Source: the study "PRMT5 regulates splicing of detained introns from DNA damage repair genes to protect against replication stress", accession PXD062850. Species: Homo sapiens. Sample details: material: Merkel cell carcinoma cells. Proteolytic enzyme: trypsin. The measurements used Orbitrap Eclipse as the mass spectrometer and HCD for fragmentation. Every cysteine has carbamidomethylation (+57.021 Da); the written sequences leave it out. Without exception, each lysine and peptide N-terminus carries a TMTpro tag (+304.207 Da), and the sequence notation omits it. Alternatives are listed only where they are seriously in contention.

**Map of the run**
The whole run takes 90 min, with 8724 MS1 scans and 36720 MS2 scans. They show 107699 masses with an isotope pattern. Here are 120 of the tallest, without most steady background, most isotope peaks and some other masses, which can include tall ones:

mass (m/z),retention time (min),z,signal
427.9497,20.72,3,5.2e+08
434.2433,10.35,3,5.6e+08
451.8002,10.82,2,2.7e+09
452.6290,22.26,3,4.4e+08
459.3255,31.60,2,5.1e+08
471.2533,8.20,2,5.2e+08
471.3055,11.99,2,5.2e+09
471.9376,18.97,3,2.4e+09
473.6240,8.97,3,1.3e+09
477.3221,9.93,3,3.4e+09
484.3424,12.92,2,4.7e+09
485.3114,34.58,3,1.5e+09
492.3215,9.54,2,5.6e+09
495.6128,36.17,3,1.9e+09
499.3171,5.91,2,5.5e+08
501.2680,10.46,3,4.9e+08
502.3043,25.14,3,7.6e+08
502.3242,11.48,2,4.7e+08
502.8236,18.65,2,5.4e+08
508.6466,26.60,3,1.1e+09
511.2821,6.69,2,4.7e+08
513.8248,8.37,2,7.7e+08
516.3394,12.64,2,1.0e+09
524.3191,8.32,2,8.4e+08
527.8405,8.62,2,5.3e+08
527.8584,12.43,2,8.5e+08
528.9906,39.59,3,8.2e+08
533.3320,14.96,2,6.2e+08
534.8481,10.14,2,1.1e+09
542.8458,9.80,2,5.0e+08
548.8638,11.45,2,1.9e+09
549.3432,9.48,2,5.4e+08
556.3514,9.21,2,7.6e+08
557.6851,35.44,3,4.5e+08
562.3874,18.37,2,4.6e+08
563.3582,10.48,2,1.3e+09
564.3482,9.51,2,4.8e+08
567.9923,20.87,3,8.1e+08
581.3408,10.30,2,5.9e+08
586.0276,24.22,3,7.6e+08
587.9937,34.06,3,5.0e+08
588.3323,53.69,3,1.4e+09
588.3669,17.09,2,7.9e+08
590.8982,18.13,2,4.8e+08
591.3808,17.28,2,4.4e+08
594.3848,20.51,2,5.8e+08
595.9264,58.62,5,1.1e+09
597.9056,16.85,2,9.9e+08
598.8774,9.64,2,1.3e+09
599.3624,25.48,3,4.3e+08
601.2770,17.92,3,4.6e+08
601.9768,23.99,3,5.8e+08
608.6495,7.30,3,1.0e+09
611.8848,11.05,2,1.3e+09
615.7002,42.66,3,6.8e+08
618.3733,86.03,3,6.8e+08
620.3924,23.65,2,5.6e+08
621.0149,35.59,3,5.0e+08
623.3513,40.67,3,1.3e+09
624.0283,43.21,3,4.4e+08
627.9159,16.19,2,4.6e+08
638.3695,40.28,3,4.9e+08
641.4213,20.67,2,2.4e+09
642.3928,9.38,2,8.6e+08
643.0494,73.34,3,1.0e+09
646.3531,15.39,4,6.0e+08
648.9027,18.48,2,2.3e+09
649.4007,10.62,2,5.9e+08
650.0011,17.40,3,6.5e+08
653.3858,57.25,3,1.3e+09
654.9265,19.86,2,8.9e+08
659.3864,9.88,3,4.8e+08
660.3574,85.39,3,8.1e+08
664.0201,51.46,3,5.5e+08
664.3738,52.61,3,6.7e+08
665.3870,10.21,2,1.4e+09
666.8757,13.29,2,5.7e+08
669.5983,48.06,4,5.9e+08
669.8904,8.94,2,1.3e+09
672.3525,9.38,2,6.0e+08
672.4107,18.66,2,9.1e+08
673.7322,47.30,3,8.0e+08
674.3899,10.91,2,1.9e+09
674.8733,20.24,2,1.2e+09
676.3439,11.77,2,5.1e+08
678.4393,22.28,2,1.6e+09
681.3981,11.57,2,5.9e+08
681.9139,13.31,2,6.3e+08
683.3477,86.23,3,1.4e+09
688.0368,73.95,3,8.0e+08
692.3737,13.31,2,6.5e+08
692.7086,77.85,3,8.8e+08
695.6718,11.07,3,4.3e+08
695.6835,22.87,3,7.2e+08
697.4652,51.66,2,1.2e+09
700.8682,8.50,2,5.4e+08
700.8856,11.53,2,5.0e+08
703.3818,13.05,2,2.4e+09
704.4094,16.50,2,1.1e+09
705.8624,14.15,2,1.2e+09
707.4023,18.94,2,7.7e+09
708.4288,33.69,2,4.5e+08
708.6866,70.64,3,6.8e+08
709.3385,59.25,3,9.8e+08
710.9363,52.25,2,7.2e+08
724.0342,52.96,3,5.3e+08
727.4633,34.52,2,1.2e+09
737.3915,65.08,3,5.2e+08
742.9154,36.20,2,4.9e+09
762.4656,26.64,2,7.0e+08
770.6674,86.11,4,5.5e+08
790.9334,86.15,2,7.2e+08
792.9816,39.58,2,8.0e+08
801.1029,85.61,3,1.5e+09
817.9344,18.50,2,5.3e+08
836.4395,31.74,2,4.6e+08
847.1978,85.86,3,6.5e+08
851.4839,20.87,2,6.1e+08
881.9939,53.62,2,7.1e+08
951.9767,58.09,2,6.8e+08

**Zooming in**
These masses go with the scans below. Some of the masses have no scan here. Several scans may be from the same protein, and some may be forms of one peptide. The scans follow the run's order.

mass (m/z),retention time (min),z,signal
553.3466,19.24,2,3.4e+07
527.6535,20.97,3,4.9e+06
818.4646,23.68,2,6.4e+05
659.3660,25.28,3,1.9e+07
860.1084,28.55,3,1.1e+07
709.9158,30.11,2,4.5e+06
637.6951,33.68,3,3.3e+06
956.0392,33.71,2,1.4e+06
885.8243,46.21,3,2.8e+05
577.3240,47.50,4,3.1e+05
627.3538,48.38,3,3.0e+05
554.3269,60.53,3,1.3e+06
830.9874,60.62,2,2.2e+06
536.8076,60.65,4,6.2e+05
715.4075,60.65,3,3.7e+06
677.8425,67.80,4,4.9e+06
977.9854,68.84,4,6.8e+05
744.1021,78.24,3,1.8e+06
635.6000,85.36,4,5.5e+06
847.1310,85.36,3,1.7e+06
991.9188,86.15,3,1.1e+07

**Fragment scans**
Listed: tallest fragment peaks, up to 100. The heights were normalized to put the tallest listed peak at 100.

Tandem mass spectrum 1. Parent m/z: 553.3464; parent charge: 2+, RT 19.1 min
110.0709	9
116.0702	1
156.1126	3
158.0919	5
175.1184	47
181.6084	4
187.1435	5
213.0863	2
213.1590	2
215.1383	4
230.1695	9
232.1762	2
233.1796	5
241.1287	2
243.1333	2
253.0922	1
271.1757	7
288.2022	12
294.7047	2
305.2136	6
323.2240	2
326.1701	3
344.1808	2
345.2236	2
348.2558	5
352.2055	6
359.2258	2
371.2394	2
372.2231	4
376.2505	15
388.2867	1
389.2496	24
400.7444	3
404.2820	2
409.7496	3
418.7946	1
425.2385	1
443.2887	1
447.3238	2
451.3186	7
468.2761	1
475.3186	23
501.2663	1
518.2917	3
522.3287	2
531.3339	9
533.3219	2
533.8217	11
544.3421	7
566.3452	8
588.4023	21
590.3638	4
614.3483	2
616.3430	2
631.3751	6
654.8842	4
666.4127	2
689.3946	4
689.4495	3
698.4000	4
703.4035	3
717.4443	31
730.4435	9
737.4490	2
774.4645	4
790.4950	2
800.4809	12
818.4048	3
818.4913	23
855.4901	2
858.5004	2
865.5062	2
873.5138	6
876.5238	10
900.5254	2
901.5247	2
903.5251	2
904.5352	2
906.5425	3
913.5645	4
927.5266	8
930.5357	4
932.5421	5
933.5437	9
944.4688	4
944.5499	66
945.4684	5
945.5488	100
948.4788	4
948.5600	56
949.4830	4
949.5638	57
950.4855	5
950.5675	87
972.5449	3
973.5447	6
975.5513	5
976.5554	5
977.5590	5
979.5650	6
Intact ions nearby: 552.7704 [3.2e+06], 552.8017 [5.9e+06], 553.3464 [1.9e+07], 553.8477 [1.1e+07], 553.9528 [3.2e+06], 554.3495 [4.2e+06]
Proposed sequence: AVLETIR - 0.99
Protein: RNA helicase aquarius (AQR, O60306) (or a close relative)
Peak identities:
158.0919 → y1-NH3
175.1184 → y1
271.1757 → y2-NH3
288.2022 → y2
305.2136 → tag ion
326.1701 → internal LET-H2O
344.1808 → internal LET
348.2558 → a1
371.2394 → y3-H2O
372.2231 → y3-NH3
376.2505 → b1
389.2496 → y3
447.3238 → a2
475.3186 → b2
501.2663 → y4-NH3
518.2917 → y4
544.3421 → precursor-H2O++
588.4023 → b3
614.3483 → y5-NH3
631.3751 → y5
689.4495 → a4
717.4443 → b4
730.4435 → y6
790.4950 → a5
800.4809 → b5-H2O
818.4913 → b5
913.5645 → b6-H2O

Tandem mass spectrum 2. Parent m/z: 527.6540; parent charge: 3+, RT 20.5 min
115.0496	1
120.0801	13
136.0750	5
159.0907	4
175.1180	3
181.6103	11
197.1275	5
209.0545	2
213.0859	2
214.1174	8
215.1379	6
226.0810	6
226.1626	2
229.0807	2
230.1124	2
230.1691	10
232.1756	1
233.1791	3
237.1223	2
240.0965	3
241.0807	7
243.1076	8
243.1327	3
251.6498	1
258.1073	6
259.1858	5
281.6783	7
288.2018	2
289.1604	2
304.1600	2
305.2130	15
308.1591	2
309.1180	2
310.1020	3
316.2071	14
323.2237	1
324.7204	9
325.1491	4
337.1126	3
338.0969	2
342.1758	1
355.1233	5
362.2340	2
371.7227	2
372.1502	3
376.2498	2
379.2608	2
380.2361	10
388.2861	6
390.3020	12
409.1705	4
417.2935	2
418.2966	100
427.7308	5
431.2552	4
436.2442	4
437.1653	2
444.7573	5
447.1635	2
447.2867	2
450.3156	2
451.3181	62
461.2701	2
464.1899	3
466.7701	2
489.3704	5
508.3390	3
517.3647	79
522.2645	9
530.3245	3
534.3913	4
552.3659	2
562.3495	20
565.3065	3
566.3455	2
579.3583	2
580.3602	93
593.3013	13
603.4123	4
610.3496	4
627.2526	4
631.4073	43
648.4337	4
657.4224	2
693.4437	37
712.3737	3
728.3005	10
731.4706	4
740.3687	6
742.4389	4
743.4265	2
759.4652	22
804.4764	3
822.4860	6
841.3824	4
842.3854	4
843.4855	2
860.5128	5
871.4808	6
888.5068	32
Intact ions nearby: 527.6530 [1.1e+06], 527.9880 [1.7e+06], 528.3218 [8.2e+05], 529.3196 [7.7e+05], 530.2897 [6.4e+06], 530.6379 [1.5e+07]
Proposed sequence: LVNQEIEK - 0.99
Protein: KH domain-containing, RNA-binding, signal transduction-associated protein 3 (KHDRBS3, O75525)
Peak identities:
214.1174 → internal VN
215.1379 → internal EI-CO
226.1626 → y1++
230.1124 → internal QE-CO
240.0965 → internal QE-H2O
243.1076 → internal NQ
243.1327 → internal EI
258.1073 → internal QE
281.6783 → y2-H2O++
305.2130 → tag ion
342.1758 → internal VNQ
372.1502 → internal NQE
390.3020 → a1
418.2966 → b1
451.3181 → y1
466.7701 → y5-H2O++
489.3704 → a2
517.3647 → b2
562.3495 → y2-H2O
580.3602 → y2
603.4123 → a3
631.4073 → b3
693.4437 → y3
731.4706 → a4
742.4389 → b4-NH3
759.4652 → b4
804.4764 → y4-H2O
822.4860 → y4
860.5128 → a5
871.4808 → b5-NH3
888.5068 → b5

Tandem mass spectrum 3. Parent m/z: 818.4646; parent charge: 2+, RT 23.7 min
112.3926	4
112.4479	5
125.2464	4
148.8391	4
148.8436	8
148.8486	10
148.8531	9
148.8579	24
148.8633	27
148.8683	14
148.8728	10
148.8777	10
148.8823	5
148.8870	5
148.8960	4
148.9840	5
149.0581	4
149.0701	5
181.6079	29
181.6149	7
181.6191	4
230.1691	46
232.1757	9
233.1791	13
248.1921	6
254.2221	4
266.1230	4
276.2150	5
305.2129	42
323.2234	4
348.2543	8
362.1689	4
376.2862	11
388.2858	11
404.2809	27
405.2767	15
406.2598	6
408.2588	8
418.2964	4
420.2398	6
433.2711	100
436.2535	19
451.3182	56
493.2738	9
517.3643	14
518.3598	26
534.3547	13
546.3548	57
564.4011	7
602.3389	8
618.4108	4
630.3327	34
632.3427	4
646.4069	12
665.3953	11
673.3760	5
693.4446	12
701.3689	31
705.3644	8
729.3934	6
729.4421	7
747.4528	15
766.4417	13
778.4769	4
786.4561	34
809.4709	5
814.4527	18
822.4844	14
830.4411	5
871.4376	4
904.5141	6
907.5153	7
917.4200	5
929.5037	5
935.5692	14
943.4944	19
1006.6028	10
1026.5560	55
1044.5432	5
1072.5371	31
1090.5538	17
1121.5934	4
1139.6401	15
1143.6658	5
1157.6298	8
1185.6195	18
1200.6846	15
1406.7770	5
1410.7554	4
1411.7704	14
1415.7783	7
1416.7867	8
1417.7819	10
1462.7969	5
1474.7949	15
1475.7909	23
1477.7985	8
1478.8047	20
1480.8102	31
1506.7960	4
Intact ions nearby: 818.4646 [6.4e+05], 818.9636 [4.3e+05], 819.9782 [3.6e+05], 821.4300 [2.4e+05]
Proposed sequence: MGHALEEIK - 0.90
Protein: KH domain-containing, RNA-binding, signal transduction-associated protein 3 (KHDRBS3, O75525)
Peak identities:
266.1230 → internal GHA
305.2129 → tag ion
408.2588 → a1
436.2535 → b1
451.3182 → y1
493.2738 → b2
564.4011 → y2
602.3389 → a3
630.3327 → b3
673.3760 → a4
693.4446 → y3
701.3689 → b4
786.4561 → a5
809.4709 → precursor-H2O++
814.4527 → b5
822.4844 → y4
935.5692 → y5
943.4944 → b6
1006.6028 → y6
1044.5432 → a7
1072.5371 → b7
1143.6658 → y7
1157.6298 → a8
1185.6195 → b8
1200.6846 → y8

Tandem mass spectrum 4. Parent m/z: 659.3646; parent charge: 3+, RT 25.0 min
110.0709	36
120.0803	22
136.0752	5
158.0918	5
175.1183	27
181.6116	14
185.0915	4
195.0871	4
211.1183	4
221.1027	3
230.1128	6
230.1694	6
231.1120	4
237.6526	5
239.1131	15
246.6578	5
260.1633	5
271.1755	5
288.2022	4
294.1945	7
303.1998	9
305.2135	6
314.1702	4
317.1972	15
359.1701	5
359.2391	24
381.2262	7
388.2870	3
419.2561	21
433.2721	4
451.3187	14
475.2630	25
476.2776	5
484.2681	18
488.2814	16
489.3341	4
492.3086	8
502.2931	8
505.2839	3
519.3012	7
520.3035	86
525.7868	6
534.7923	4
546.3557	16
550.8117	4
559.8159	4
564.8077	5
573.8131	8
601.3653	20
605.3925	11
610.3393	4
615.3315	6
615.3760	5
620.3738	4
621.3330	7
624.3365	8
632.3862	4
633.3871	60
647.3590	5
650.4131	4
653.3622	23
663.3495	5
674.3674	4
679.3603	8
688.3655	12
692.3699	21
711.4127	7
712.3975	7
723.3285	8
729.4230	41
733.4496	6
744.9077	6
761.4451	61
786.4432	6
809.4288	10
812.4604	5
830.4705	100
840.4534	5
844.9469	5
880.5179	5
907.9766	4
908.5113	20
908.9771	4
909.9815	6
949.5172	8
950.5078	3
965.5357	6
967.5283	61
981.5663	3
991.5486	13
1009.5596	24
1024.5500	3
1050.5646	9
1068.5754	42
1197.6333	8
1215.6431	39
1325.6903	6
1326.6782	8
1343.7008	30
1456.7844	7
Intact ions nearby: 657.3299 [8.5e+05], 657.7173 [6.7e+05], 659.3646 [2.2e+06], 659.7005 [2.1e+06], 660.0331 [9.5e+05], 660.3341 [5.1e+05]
Proposed sequence: NTIQFTHTQIEAIR - 0.99
Protein: RNA helicase aquarius (AQR, O60306)
Peak identities:
110.0709 → imm H
120.0803 → imm F
158.0918 → y1-NH3
175.1183 → y1
211.1183 → internal TH-CO
221.1027 → internal TH-H2O
230.1128 → internal TQ
239.1131 → internal TH
271.1755 → y2-NH3
288.2022 → y2
305.2135 → tag ion
314.1702 → internal IEA
359.2391 → y3
419.2561 → b1
475.2630 → y8-H2O++
484.2681 → y8++
488.2814 → y4
492.3086 → a2
502.2931 → b2-H2O
520.3035 → b2
525.7868 → y9-H2O++
534.7923 → y9++
564.8077 → b7-H2O++
573.8131 → b7++
601.3653 → y5
605.3925 → a3
615.3315 → b8-H2O++
615.3760 → b3-H2O
624.3365 → b8++
633.3871 → b3
653.3622 → precursor-H2O+++
663.3495 → y11-H2O++
679.3603 → b9-H2O++
688.3655 → b9++
711.4127 → y6-H2O
712.3975 → y6-NH3
729.4230 → y6
733.4496 → a4
744.9077 → b10++
761.4451 → b4
809.4288 → b11++
812.4604 → y7-H2O
830.4705 → y7
844.9469 → b12++
880.5179 → a5
908.5113 → b5
949.5172 → y8-H2O
950.5078 → y8-NH3
967.5283 → y8
981.5663 → a6
991.5486 → b6-H2O
1009.5596 → b6
1050.5646 → y9-H2O
1068.5754 → y9
1197.6333 → y10-H2O
1215.6431 → y10
1325.6903 → y11-H2O
1326.6782 → y11-NH3
1343.7008 → y11
1456.7844 → y12

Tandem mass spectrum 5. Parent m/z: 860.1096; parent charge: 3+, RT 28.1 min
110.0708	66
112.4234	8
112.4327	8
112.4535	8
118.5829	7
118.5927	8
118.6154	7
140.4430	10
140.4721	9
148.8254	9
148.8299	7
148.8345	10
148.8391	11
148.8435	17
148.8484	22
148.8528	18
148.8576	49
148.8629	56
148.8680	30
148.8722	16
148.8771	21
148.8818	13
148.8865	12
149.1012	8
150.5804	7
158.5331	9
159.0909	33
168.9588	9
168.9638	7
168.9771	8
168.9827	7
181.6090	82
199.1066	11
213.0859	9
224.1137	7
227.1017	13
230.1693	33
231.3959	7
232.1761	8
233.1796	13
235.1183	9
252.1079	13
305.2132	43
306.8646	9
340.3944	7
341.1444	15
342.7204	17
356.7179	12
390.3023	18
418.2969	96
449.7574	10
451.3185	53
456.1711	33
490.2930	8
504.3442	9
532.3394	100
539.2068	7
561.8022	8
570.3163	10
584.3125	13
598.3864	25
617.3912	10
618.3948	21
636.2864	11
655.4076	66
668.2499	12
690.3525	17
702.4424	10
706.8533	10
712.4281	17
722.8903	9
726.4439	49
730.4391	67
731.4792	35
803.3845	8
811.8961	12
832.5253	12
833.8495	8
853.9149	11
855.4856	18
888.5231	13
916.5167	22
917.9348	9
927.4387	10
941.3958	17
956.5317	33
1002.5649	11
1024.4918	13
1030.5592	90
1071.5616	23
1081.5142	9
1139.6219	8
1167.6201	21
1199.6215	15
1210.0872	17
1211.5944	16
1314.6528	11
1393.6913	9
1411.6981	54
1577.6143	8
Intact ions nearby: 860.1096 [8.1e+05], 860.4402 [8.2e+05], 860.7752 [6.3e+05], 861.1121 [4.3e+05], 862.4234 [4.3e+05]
Proposed sequence: LNPTWNHPDQDTEAGFK - 0.99
Protein: MYG1 exonuclease (MYG1, Q9HB07)
Peak identities:
110.0708 → imm H
159.0909 → imm W
199.1066 → internal PT
213.0859 → internal PD
224.1137 → internal NH-CO
235.1183 → internal HP
252.1079 → internal NH
305.2132 → tag ion
341.1444 → internal PDQ
390.3023 → a1
418.2969 → b1
451.3185 → y1
456.1711 → internal PDQD
504.3442 → a2
532.3394 → b2
584.3125 → b7++
598.3864 → y2
636.2864 → internal PTWNH
655.4076 → y3
690.3525 → b9++
702.4424 → a4
712.4281 → b4-H2O
726.4439 → y4
730.4391 → b4
803.3845 → b11-NH3++
811.8961 → b11++
855.4856 → y5
888.5231 → a5
916.5167 → b5
917.9348 → b13-H2O++
956.5317 → y6
1002.5649 → a6
1030.5592 → b6
1071.5616 → y7
1139.6219 → a7
1167.6201 → b7
1199.6215 → y8
1314.6528 → y9
1393.6913 → y10-H2O
1411.6981 → y10

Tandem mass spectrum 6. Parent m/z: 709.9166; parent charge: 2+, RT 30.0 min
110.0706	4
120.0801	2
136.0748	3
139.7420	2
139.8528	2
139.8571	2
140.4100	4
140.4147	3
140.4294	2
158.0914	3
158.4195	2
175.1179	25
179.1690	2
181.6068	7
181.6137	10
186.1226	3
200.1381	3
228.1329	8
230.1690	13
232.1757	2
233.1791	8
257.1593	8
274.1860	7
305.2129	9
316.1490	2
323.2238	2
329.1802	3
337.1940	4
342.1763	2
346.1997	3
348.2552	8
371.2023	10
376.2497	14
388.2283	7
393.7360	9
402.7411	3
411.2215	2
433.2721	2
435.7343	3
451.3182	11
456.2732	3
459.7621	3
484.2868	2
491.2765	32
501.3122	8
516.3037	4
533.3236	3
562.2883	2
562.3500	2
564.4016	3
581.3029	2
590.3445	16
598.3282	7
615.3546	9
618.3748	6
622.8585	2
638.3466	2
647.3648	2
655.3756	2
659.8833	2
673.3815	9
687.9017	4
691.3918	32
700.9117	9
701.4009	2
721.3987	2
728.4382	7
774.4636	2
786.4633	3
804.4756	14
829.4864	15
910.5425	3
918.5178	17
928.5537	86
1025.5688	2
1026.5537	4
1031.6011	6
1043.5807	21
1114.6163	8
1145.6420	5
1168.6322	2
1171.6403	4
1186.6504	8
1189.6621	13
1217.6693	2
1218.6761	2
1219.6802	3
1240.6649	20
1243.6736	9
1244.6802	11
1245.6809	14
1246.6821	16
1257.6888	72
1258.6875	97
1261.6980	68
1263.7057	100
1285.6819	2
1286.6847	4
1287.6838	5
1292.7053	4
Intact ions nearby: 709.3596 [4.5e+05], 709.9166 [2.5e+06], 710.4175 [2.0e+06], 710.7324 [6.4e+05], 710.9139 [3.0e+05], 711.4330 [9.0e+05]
Proposed sequence: ADVTINLNVR - 0.99
Protein: RNA helicase aquarius (AQR, O60306)
Peak identities:
158.0914 → y1-NH3
175.1179 → y1
257.1593 → y2-NH3
274.1860 → y2
305.2129 → tag ion
316.1490 → internal DVT
329.1802 → internal TIN
342.1763 → internal NLN
348.2552 → a1
371.2023 → y3-NH3
376.2497 → b1
388.2283 → y3
484.2868 → y4-NH3
491.2765 → b2
501.3122 → y4
562.3500 → a3
590.3445 → b3
598.3282 → y5-NH3
615.3546 → y5
673.3815 → b4-H2O
691.3918 → b4
700.9117 → precursor-H2O++
701.4009 → precursor-NH3++
728.4382 → y6
786.4633 → b5-H2O
804.4756 → b5
829.4864 → y7
910.5425 → y8-H2O
918.5178 → b6
928.5537 → y8
1025.5688 → y9-H2O
1026.5537 → y9-NH3
1031.6011 → b7
1043.5807 → y9
1145.6420 → b8

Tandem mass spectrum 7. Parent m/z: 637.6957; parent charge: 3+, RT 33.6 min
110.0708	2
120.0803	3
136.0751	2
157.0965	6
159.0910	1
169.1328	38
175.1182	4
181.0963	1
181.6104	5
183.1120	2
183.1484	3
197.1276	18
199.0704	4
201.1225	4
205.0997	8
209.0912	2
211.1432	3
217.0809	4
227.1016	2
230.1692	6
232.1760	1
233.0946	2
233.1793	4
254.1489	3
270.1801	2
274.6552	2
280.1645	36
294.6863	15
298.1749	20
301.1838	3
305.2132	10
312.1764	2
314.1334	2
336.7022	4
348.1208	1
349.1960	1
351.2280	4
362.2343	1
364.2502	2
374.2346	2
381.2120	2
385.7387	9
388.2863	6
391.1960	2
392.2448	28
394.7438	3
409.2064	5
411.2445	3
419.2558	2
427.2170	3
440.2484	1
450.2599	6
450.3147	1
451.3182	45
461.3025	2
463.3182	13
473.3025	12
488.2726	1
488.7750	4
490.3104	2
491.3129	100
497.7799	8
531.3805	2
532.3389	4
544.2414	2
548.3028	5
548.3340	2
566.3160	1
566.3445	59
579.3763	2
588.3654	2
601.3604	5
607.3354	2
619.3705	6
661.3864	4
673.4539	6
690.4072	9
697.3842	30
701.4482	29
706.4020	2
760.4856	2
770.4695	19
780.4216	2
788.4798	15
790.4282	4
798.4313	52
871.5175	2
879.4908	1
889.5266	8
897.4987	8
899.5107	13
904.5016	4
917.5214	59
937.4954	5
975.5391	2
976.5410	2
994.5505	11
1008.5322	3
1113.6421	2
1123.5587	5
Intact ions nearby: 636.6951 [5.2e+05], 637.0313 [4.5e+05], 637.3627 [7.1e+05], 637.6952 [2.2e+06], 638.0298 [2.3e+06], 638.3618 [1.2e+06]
Proposed sequence: SVPLSEPVTMDK - 0.99
Protein: RNA helicase aquarius (AQR, O60306)
Peak identities:
169.1328 → internal VP-CO
183.1120 → internal LS-H2O
183.1484 → internal PL-CO
197.1276 → internal VP
199.0704 → internal SE-H2O
201.1225 → internal LS
205.0997 → internal TM-CO
209.0912 → internal EP-H2O
211.1432 → internal PL
217.0809 → internal SE
227.1016 → internal EP
233.0946 → internal TM
280.1645 → internal PLS-H2O
298.1749 → internal PLS
305.2132 → tag ion
314.1334 → internal SEP
348.1208 → internal TMD
349.1960 → y3++
364.2502 → a1
392.2448 → b1
427.2170 → internal PLSE
440.2484 → y5-H2O++
451.3182 → y1
463.3182 → a2
473.3025 → b2-H2O
488.7750 → y6-H2O++
491.3129 → b2
497.7799 → y6++
544.2414 → internal PVTMD
548.3340 → y2-H2O
566.3445 → y2
588.3654 → b3
673.4539 → a4
697.3842 → y3
701.4482 → b4
760.4856 → a5
770.4695 → b5-H2O
780.4216 → y4-H2O
788.4798 → b5
798.4313 → y4
879.4908 → y5-H2O
889.5266 → a6
897.4987 → y5
899.5107 → b6-H2O
917.5214 → b6
976.5410 → y6-H2O
994.5505 → y6
1113.6421 → b8

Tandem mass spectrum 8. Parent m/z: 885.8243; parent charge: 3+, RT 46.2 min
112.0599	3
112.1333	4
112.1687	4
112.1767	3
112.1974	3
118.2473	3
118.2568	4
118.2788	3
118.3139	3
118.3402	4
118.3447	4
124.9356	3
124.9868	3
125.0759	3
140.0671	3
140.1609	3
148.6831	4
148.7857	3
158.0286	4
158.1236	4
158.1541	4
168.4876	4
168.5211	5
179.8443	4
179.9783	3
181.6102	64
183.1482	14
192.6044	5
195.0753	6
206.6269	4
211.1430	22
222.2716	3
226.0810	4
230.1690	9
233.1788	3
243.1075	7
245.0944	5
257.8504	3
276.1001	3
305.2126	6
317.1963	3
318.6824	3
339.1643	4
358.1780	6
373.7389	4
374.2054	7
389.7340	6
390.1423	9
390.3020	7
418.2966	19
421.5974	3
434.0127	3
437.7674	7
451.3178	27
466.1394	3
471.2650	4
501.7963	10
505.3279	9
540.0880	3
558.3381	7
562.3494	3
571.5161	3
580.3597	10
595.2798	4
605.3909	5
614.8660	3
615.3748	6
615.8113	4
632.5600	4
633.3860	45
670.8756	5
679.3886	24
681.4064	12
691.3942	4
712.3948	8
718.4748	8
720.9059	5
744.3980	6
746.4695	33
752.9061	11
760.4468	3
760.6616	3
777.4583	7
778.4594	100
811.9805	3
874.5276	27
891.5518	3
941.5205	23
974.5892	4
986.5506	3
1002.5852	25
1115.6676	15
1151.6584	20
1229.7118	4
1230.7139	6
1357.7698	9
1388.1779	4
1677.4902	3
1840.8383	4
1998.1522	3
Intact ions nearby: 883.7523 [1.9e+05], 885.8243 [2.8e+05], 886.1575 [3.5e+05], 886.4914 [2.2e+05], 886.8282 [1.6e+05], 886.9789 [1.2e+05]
Proposed sequence: ISQIQQLNQM[+15.9949]PLYPTEK - 0.99
Protein: RNA helicase aquarius (AQR, O60306)
Peak identities:
183.1482 → internal PL-CO
211.1430 → internal PL
243.1075 → internal NQ
245.0944 → internal M[+15.9949]P
276.1001 → internal QM[+15.9949]
305.2126 → tag ion
358.1780 → internal M[+15.9949]PL
374.2054 → internal PLY
389.7340 → y4++
390.1423 → internal NQM[+15.9949]
390.3020 → a1
418.2966 → b1
451.3178 → y1
471.2650 → y5++
505.3279 → b2
562.3494 → y2-H2O
580.3597 → y2
605.3909 → a3
615.3748 → b3-H2O
633.3860 → b3
681.4064 → y3
718.4748 → a4
746.4695 → b4
760.4468 → y4-H2O
778.4594 → y4
874.5276 → b5
941.5205 → y5
974.5892 → a6
1002.5852 → b6
1115.6676 → b7
1151.6584 → y7
1229.7118 → b8
1357.7698 → b9

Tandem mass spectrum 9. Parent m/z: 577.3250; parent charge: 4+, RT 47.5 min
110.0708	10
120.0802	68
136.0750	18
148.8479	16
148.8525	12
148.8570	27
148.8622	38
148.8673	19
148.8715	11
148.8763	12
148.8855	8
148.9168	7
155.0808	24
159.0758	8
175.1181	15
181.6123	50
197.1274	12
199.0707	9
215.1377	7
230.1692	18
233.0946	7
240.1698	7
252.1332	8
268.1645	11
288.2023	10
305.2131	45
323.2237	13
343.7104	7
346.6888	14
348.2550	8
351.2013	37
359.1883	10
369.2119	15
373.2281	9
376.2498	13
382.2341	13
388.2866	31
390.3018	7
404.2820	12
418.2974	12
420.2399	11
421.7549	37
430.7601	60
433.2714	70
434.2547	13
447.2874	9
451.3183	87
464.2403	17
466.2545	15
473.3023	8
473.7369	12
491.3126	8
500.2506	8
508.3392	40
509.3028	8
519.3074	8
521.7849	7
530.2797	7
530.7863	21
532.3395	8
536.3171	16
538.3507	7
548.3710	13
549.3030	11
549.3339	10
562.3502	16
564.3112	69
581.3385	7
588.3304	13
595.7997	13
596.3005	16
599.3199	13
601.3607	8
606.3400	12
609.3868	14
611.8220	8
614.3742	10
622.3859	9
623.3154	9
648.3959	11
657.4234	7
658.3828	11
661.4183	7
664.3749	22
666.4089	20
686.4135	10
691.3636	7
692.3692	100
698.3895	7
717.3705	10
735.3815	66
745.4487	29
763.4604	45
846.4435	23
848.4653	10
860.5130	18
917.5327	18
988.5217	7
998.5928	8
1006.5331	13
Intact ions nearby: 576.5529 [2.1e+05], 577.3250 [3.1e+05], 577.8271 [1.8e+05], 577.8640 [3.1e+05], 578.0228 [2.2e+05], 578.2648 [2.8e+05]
Proposed sequence: AGMQPGLTMVVGPPGTGK - 0.99
Protein: RNA helicase aquarius (AQR, O60306)
Peak identities:
252.1332 → internal GPP
268.1645 → internal PGL
305.2131 → tag ion
348.2550 → a1
351.2013 → internal VGPP
369.2119 → internal PGLT
373.2281 → y5-H2O++
376.2498 → b1
382.2341 → y5++
421.7549 → y6-H2O++
430.7601 → y6++
433.2714 → b2
451.3183 → y1
491.3126 → y2-NH3
500.2506 → internal PGLTM
508.3392 → y2
536.3171 → a3
549.3339 → y9-H2O++
564.3112 → b3
599.3199 → internal PGLTMV
609.3868 → y3
648.3959 → y4-H2O
664.3749 → a4
666.4089 → y4
692.3692 → b4
745.4487 → y5-H2O
763.4604 → y5
846.4435 → b6
860.5130 → y6
917.5327 → y7
998.5928 → y8-H2O

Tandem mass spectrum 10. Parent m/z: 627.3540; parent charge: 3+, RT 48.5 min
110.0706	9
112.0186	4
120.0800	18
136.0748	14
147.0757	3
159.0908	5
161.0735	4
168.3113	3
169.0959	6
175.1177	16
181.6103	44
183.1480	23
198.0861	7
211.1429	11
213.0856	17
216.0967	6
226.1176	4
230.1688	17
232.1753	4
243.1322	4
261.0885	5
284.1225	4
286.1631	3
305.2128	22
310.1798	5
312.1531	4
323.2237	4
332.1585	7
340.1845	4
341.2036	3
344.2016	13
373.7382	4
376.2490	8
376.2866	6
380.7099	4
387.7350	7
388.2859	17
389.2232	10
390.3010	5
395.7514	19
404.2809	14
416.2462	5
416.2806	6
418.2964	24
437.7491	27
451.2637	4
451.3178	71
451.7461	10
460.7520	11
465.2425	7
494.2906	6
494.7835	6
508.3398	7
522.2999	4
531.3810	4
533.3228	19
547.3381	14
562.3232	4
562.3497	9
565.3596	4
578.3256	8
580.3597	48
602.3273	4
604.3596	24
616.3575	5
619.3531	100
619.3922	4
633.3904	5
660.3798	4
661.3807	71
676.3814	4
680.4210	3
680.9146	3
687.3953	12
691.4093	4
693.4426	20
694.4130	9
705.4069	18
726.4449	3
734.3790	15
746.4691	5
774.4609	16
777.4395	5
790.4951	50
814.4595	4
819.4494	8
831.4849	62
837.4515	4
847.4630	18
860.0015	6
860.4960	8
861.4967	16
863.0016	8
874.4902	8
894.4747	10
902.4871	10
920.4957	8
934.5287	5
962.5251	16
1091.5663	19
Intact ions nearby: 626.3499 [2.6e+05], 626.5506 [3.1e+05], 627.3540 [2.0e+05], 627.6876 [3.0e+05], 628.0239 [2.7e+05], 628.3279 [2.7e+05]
Proposed sequence: VEATNTLIDPAYLR - 0.99
Protein: Cadherin-24 (CDH24, Q86UP0)
Peak identities:
136.0748 → imm Y
175.1177 → y1
284.1225 → internal DPA
305.2128 → tag ion
310.1798 → y5++
332.1585 → internal PAY
376.2866 → a1
404.2809 → b1
451.2637 → y3
522.2999 → y4
533.3228 → b2
602.3273 → y5-NH3
604.3596 → b3
619.3531 → y5
687.3953 → b4-H2O
705.4069 → b4
734.3790 → y6
819.4494 → b5
847.4630 → y7
902.4871 → b6-H2O
920.4957 → b6
Probably mixed in: LENIGMEPLEK (3+, m/z 627.69): y1 451.3178, b2 547.3381, y2 580.3597, b3 661.3807, y3 693.4426, b4 774.4609, y4 790.4951, b5 831.4849, b6 962.5251, b7 1091.5663

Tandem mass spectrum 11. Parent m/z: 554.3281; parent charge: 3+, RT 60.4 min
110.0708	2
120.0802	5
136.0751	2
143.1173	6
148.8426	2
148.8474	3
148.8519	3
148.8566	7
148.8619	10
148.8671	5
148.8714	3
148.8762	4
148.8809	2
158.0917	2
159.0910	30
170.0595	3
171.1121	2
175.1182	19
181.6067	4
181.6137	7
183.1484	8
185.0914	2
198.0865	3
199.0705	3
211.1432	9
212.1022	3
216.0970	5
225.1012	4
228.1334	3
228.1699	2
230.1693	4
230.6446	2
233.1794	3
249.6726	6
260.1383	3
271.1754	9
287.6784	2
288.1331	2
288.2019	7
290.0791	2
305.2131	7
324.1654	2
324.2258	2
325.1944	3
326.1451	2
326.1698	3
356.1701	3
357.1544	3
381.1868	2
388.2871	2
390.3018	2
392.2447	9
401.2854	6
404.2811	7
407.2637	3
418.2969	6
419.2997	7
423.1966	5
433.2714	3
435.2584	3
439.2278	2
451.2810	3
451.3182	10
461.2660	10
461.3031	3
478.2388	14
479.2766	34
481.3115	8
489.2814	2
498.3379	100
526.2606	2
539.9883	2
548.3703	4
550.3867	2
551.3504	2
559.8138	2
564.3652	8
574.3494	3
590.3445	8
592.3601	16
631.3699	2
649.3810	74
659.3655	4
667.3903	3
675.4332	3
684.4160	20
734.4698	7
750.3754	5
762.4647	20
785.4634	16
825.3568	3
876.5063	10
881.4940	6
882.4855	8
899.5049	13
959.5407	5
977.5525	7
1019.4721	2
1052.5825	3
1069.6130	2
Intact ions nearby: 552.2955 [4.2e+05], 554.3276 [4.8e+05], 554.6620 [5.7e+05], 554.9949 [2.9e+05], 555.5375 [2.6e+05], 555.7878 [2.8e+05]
Proposed sequence: SSIGLNTWPIIR - 0.99
Protein: Serine racemase (SRR, Q9GZT4)
Peak identities:
143.1173 → internal IG-CO
158.0917 → y1-NH3
159.0910 → imm W
171.1121 → internal IG
175.1182 → y1
183.1484 → internal PI-CO
198.0865 → internal NT-H2O
211.1432 → internal PI
216.0970 → internal NT
228.1334 → internal LN
249.6726 → y4++
260.1383 → internal TW-CO
271.1754 → y2-NH3
288.1331 → internal TW
288.2019 → y2
305.2131 → tag ion
324.2258 → internal PII
392.2447 → b1
401.2854 → y3
451.2810 → a2
461.2660 → b2-H2O
479.2766 → b2
481.3115 → y4-NH3
498.3379 → y4
564.3652 → a3
574.3494 → b3-H2O
592.3601 → b3
631.3699 → b4-H2O
649.3810 → b4
667.3903 → y5-NH3
684.4160 → y5
734.4698 → a5
762.4647 → b5
785.4634 → y6
876.5063 → b6
881.4940 → y7-H2O
882.4855 → y7-NH3
899.5049 → y7
959.5407 → b7-H2O
977.5525 → b7
1052.5825 → y9-NH3
1069.6130 → y9

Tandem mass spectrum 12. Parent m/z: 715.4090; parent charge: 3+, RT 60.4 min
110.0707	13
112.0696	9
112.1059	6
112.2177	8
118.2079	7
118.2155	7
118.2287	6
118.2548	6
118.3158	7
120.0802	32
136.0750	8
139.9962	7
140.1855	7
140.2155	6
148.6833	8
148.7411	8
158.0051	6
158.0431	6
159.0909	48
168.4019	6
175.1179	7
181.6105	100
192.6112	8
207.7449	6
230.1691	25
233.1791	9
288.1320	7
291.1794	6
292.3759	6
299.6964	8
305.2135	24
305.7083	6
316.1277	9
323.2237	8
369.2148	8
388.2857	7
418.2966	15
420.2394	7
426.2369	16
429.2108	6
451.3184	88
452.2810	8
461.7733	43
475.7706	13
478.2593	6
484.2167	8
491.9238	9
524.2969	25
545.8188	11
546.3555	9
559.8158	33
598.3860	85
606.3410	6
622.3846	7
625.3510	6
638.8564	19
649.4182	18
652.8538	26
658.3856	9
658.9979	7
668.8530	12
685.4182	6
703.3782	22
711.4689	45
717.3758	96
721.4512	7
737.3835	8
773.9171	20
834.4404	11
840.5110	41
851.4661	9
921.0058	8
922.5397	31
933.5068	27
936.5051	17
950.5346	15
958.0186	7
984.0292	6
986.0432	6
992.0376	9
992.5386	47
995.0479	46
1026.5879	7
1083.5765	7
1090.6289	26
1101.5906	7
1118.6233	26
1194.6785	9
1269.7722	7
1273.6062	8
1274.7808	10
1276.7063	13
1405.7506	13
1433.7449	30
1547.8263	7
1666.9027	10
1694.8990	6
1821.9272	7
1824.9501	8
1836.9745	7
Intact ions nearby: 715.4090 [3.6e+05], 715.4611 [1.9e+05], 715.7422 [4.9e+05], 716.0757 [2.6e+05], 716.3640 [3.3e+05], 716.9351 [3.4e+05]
Proposed sequence: FRENVPAWEIFK - 0.99
Protein: RNA helicase aquarius (AQR, O60306)
Peak identities:
120.0802 → imm F
159.0909 → imm W
288.1320 → internal WE-CO
299.6964 → y2++
305.2135 → tag ion
316.1277 → internal WE
369.2148 → b3++
426.2369 → b4++
429.2108 → internal WEI
451.3184 → y1
452.2810 → b1
475.7706 → b5++
484.2167 → internal PAWE
524.2969 → b6++
559.8158 → b7++
598.3860 → y2
652.8538 → b8++
711.4689 → y3
717.3758 → b9++
773.9171 → b10++
834.4404 → b4-NH3
840.5110 → y4
851.4661 → b4
922.5397 → a5
933.5068 → b5-NH3
950.5346 → b5
1026.5879 → y5
1090.6289 → a7
1101.5906 → b7-NH3
1118.6233 → b7
1194.6785 → y7
1405.7506 → a9
1433.7449 → b9

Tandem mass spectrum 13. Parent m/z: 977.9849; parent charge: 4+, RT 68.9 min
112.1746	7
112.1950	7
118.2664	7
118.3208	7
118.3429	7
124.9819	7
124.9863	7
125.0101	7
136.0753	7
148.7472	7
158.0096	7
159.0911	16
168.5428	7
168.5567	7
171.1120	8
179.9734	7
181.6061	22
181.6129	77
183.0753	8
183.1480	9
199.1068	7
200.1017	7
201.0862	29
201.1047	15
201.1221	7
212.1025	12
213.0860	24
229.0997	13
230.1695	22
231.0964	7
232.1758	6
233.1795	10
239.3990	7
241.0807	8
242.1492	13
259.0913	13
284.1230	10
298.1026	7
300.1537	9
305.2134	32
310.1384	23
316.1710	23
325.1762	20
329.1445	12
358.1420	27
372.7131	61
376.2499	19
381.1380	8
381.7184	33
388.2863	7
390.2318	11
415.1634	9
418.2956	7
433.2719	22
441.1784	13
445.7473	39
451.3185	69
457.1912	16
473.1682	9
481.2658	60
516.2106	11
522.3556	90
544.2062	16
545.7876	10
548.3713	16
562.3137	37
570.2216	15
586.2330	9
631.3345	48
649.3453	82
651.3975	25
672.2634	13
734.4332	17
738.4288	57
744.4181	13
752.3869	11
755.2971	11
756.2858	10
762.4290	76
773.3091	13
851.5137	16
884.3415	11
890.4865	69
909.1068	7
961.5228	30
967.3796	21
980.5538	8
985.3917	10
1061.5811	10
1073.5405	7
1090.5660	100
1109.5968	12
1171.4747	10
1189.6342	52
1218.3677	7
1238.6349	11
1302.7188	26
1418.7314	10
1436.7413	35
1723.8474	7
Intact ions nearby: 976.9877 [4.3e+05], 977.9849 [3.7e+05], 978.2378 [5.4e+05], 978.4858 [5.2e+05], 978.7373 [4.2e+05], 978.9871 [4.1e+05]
Proposed sequence: QESLQAEVIPDPMEGEQTWPTEEELSEAK - 0.99
Protein: Pre-rRNA-processing protein TSR1 homolog (TSR1, Q2NL82)
Peak identities:
159.0911 → imm W
171.1120 → internal PT-CO
183.0753 → internal AE-H2O
199.1068 → internal PT
200.1017 → internal QA
201.0862 → internal AE
201.1047 → internal PM-CO
201.1221 → internal SL
213.0860 → internal PD
229.0997 → internal PM
231.0964 → internal TE
241.0807 → internal EE-H2O
242.1492 → internal LQ
259.0913 → internal EE
300.1537 → internal AEV
305.2134 → tag ion
310.1384 → internal PDP
329.1445 → internal QAE
358.1420 → internal PME
415.1634 → internal PMEG
433.2719 → b1
441.1784 → internal PDPM
451.3185 → y1
457.1912 → internal PTEE
473.1682 → internal DPME
522.3556 → y2
544.2062 → internal PMEGE
562.3137 → b2
570.2216 → internal PDPME
586.2330 → internal PTEEE
631.3345 → b3-H2O
649.3453 → b3
651.3975 → y3
672.2634 → internal PMEGEQ
734.4332 → a4
738.4288 → y4
744.4181 → b4-H2O
762.4290 → b4
851.5137 → y5
890.4865 → b5
961.5228 → b6
980.5538 → y6
1073.5405 → b7-NH3
1090.5660 → b7
1109.5968 → y7
1189.6342 → b8
1238.6349 → y8
1302.7188 → b9
1418.7314 → y10-H2O
1436.7413 → y10

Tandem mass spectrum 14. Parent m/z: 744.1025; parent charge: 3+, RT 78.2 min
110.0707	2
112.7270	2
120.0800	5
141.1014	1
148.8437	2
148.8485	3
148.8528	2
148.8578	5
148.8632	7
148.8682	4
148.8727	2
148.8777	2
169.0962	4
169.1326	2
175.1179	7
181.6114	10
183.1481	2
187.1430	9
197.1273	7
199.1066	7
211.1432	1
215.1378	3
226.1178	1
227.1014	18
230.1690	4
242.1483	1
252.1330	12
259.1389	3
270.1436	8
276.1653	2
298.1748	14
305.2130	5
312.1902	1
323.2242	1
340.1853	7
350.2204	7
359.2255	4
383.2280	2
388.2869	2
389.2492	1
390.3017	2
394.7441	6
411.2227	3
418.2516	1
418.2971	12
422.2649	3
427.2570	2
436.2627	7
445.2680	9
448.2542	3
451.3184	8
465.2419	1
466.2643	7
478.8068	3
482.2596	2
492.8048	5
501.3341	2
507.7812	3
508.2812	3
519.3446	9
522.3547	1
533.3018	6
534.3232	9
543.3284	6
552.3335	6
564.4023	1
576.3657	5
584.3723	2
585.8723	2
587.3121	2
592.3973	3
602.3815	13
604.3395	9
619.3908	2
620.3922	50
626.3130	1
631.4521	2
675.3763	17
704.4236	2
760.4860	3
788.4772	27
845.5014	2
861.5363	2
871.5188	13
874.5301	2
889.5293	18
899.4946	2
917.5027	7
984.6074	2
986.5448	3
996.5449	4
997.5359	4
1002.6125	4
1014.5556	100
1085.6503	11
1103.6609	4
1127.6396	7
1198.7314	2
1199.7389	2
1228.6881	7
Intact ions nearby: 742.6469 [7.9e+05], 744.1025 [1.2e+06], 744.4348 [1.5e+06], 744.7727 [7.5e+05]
Proposed sequence: LTTPATLTLPEIAASGLTR - 0.99
Protein: Protein rogdi homolog (ROGDI, Q9GZN7)
Peak identities:
141.1014 → internal PA-CO
169.0962 → internal PA
175.1179 → y1
183.1481 → internal LP-CO
187.1430 → internal TL-CO
197.1273 → internal TL-H2O
199.1066 → internal TP
211.1432 → internal LP
215.1378 → internal TL
227.1014 → internal PE
252.1330 → internal TPA-H2O
259.1389 → y2-NH3
270.1436 → internal TPA
276.1653 → y2
305.2130 → tag ion
312.1902 → internal TLP
340.1853 → internal LPE
383.2280 → internal PATL
389.2492 → y3
390.3017 → a1
411.2227 → internal PEIA
418.2971 → b1
482.2596 → internal PEIAA
501.3341 → b2-H2O
507.7812 → y10++
508.2812 → y10++ isotope
519.3446 → b2
533.3018 → y5
587.3121 → y6-NH3
592.3973 → a3
602.3815 → b3-H2O
604.3395 → y6
620.3922 → b3
675.3763 → y7
760.4860 → a5
788.4772 → b5
861.5363 → a6
871.5188 → b6-H2O
889.5293 → b6
899.4946 → y9-H2O
917.5027 → y9
984.6074 → b7-H2O
996.5449 → y10-H2O
997.5359 → y10-NH3
1002.6125 → b7
1014.5556 → y10
1085.6503 → b8-H2O
1103.6609 → b8
1127.6396 → y11
1198.7314 → b9-H2O
1199.7389 → b9-H2O isotope
1228.6881 → y12

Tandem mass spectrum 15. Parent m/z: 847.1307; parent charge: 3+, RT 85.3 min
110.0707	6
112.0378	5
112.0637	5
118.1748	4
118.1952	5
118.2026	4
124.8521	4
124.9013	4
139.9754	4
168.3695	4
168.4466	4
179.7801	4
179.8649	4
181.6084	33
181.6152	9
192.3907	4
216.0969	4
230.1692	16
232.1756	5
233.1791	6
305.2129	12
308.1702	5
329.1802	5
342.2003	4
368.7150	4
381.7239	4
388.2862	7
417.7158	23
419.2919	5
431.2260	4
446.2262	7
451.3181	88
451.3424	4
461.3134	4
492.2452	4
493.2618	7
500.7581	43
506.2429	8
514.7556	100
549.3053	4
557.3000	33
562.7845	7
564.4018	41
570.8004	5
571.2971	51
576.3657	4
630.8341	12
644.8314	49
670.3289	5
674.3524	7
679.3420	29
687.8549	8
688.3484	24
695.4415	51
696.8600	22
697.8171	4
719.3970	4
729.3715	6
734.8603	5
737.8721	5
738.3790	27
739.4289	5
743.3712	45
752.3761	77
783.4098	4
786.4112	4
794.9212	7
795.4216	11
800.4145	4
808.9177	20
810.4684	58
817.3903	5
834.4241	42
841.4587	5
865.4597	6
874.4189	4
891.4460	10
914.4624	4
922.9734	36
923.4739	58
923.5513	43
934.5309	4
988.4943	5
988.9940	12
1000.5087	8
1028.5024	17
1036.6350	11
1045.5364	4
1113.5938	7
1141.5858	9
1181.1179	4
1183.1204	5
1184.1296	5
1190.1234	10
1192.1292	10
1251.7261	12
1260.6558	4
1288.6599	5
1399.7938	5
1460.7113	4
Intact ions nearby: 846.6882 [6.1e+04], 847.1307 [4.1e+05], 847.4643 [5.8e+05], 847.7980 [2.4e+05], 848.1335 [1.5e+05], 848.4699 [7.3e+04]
Proposed sequence: REEDGHLFSQLLDMLK - 0.99
Protein: RNA helicase aquarius (AQR, O60306)
Peak identities:
110.0707 → imm H
216.0969 → internal SQ
305.2129 → tag ion
308.1702 → internal GHL
329.1802 → internal SQL
342.2003 → internal LLD
417.7158 → b4++
446.2262 → b5++
451.3181 → y1
461.3134 → b1
506.2429 → b6-NH3++
514.7556 → b6++
562.7845 → b7-NH3++
564.4018 → y2
571.2971 → b7++
644.8314 → b8++
679.3420 → b9-H2O++
688.3484 → b9++
695.4415 → y3
719.3970 → b3
743.3712 → b10-H2O++
752.3761 → b10++
808.9177 → b11++
810.4684 → y4
817.3903 → b4-NH3
834.4241 → b4
841.4587 → precursor-NH3+++
865.4597 → b12++
874.4189 → b5-NH3
891.4460 → b5
914.4624 → b13-NH3++
922.9734 → b13++
923.4739 → b13++ isotope
923.5513 → y5
988.4943 → b14++
1000.5087 → a6
1028.5024 → b6
1036.6350 → y6
1113.5938 → a7
1141.5858 → b7
1251.7261 → y8
1260.6558 → a8
1288.6599 → b8

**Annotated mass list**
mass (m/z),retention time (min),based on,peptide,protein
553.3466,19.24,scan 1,AVLETIR,AQR (or a close relative)
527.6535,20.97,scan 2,LVNQEIEK,KHDRBS3
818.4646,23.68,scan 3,MGHALEEIK,KHDRBS3
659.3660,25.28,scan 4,NTIQFTHTQIEAIR,AQR
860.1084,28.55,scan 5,LNPTWNHPDQDTEAGFK,MYG1
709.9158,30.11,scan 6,ADVTINLNVR,AQR
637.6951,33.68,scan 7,SVPLSEPVTMDK,AQR
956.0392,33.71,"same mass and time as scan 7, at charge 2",SVPLSEPVTMDK,AQR
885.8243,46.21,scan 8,ISQIQQLNQM[+15.9949]PLYPTEK,AQR
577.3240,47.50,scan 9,AGMQPGLTMVVGPPGTGK,AQR
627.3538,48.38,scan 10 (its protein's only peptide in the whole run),VEATNTLIDPAYLR,CDH24 (rests on one peptide)
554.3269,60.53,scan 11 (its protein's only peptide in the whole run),SSIGLNTWPIIR,SRR (rests on one peptide)
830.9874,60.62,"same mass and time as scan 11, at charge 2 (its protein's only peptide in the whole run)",SSIGLNTWPIIR,SRR (rests on one peptide)
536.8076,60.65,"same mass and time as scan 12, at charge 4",FRENVPAWEIFK,AQR
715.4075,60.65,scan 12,FRENVPAWEIFK,AQR
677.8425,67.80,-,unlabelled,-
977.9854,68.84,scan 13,QESLQAEVIPDPMEGEQTWPTEEELSEAK,TSR1
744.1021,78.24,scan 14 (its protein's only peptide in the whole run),LTTPATLTLPEIAASGLTR,ROGDI (rests on one peptide)
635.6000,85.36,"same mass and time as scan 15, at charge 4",REEDGHLFSQLLDMLK,AQR
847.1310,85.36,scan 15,REEDGHLFSQLLDMLK,AQR
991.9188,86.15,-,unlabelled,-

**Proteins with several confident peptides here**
- Scans 1, 4, 6, 7, 8, 9, 12 and 15: 8 peptides of RNA helicase aquarius (AQR, O60306). These scans cover residues 102-113, 235-246, 291-306, 415-431, 537-546, 668-674 and 798-829 of its 1485 residues. 1 of the peptides could also come from a close relative.
- Scans 2 and 3: 2 peptides of KH domain-containing, RNA-binding, signal transduction-associated protein 3 (KHDRBS3, O75525). These scans cover residues 26-33 and 144-152 of its 346 residues.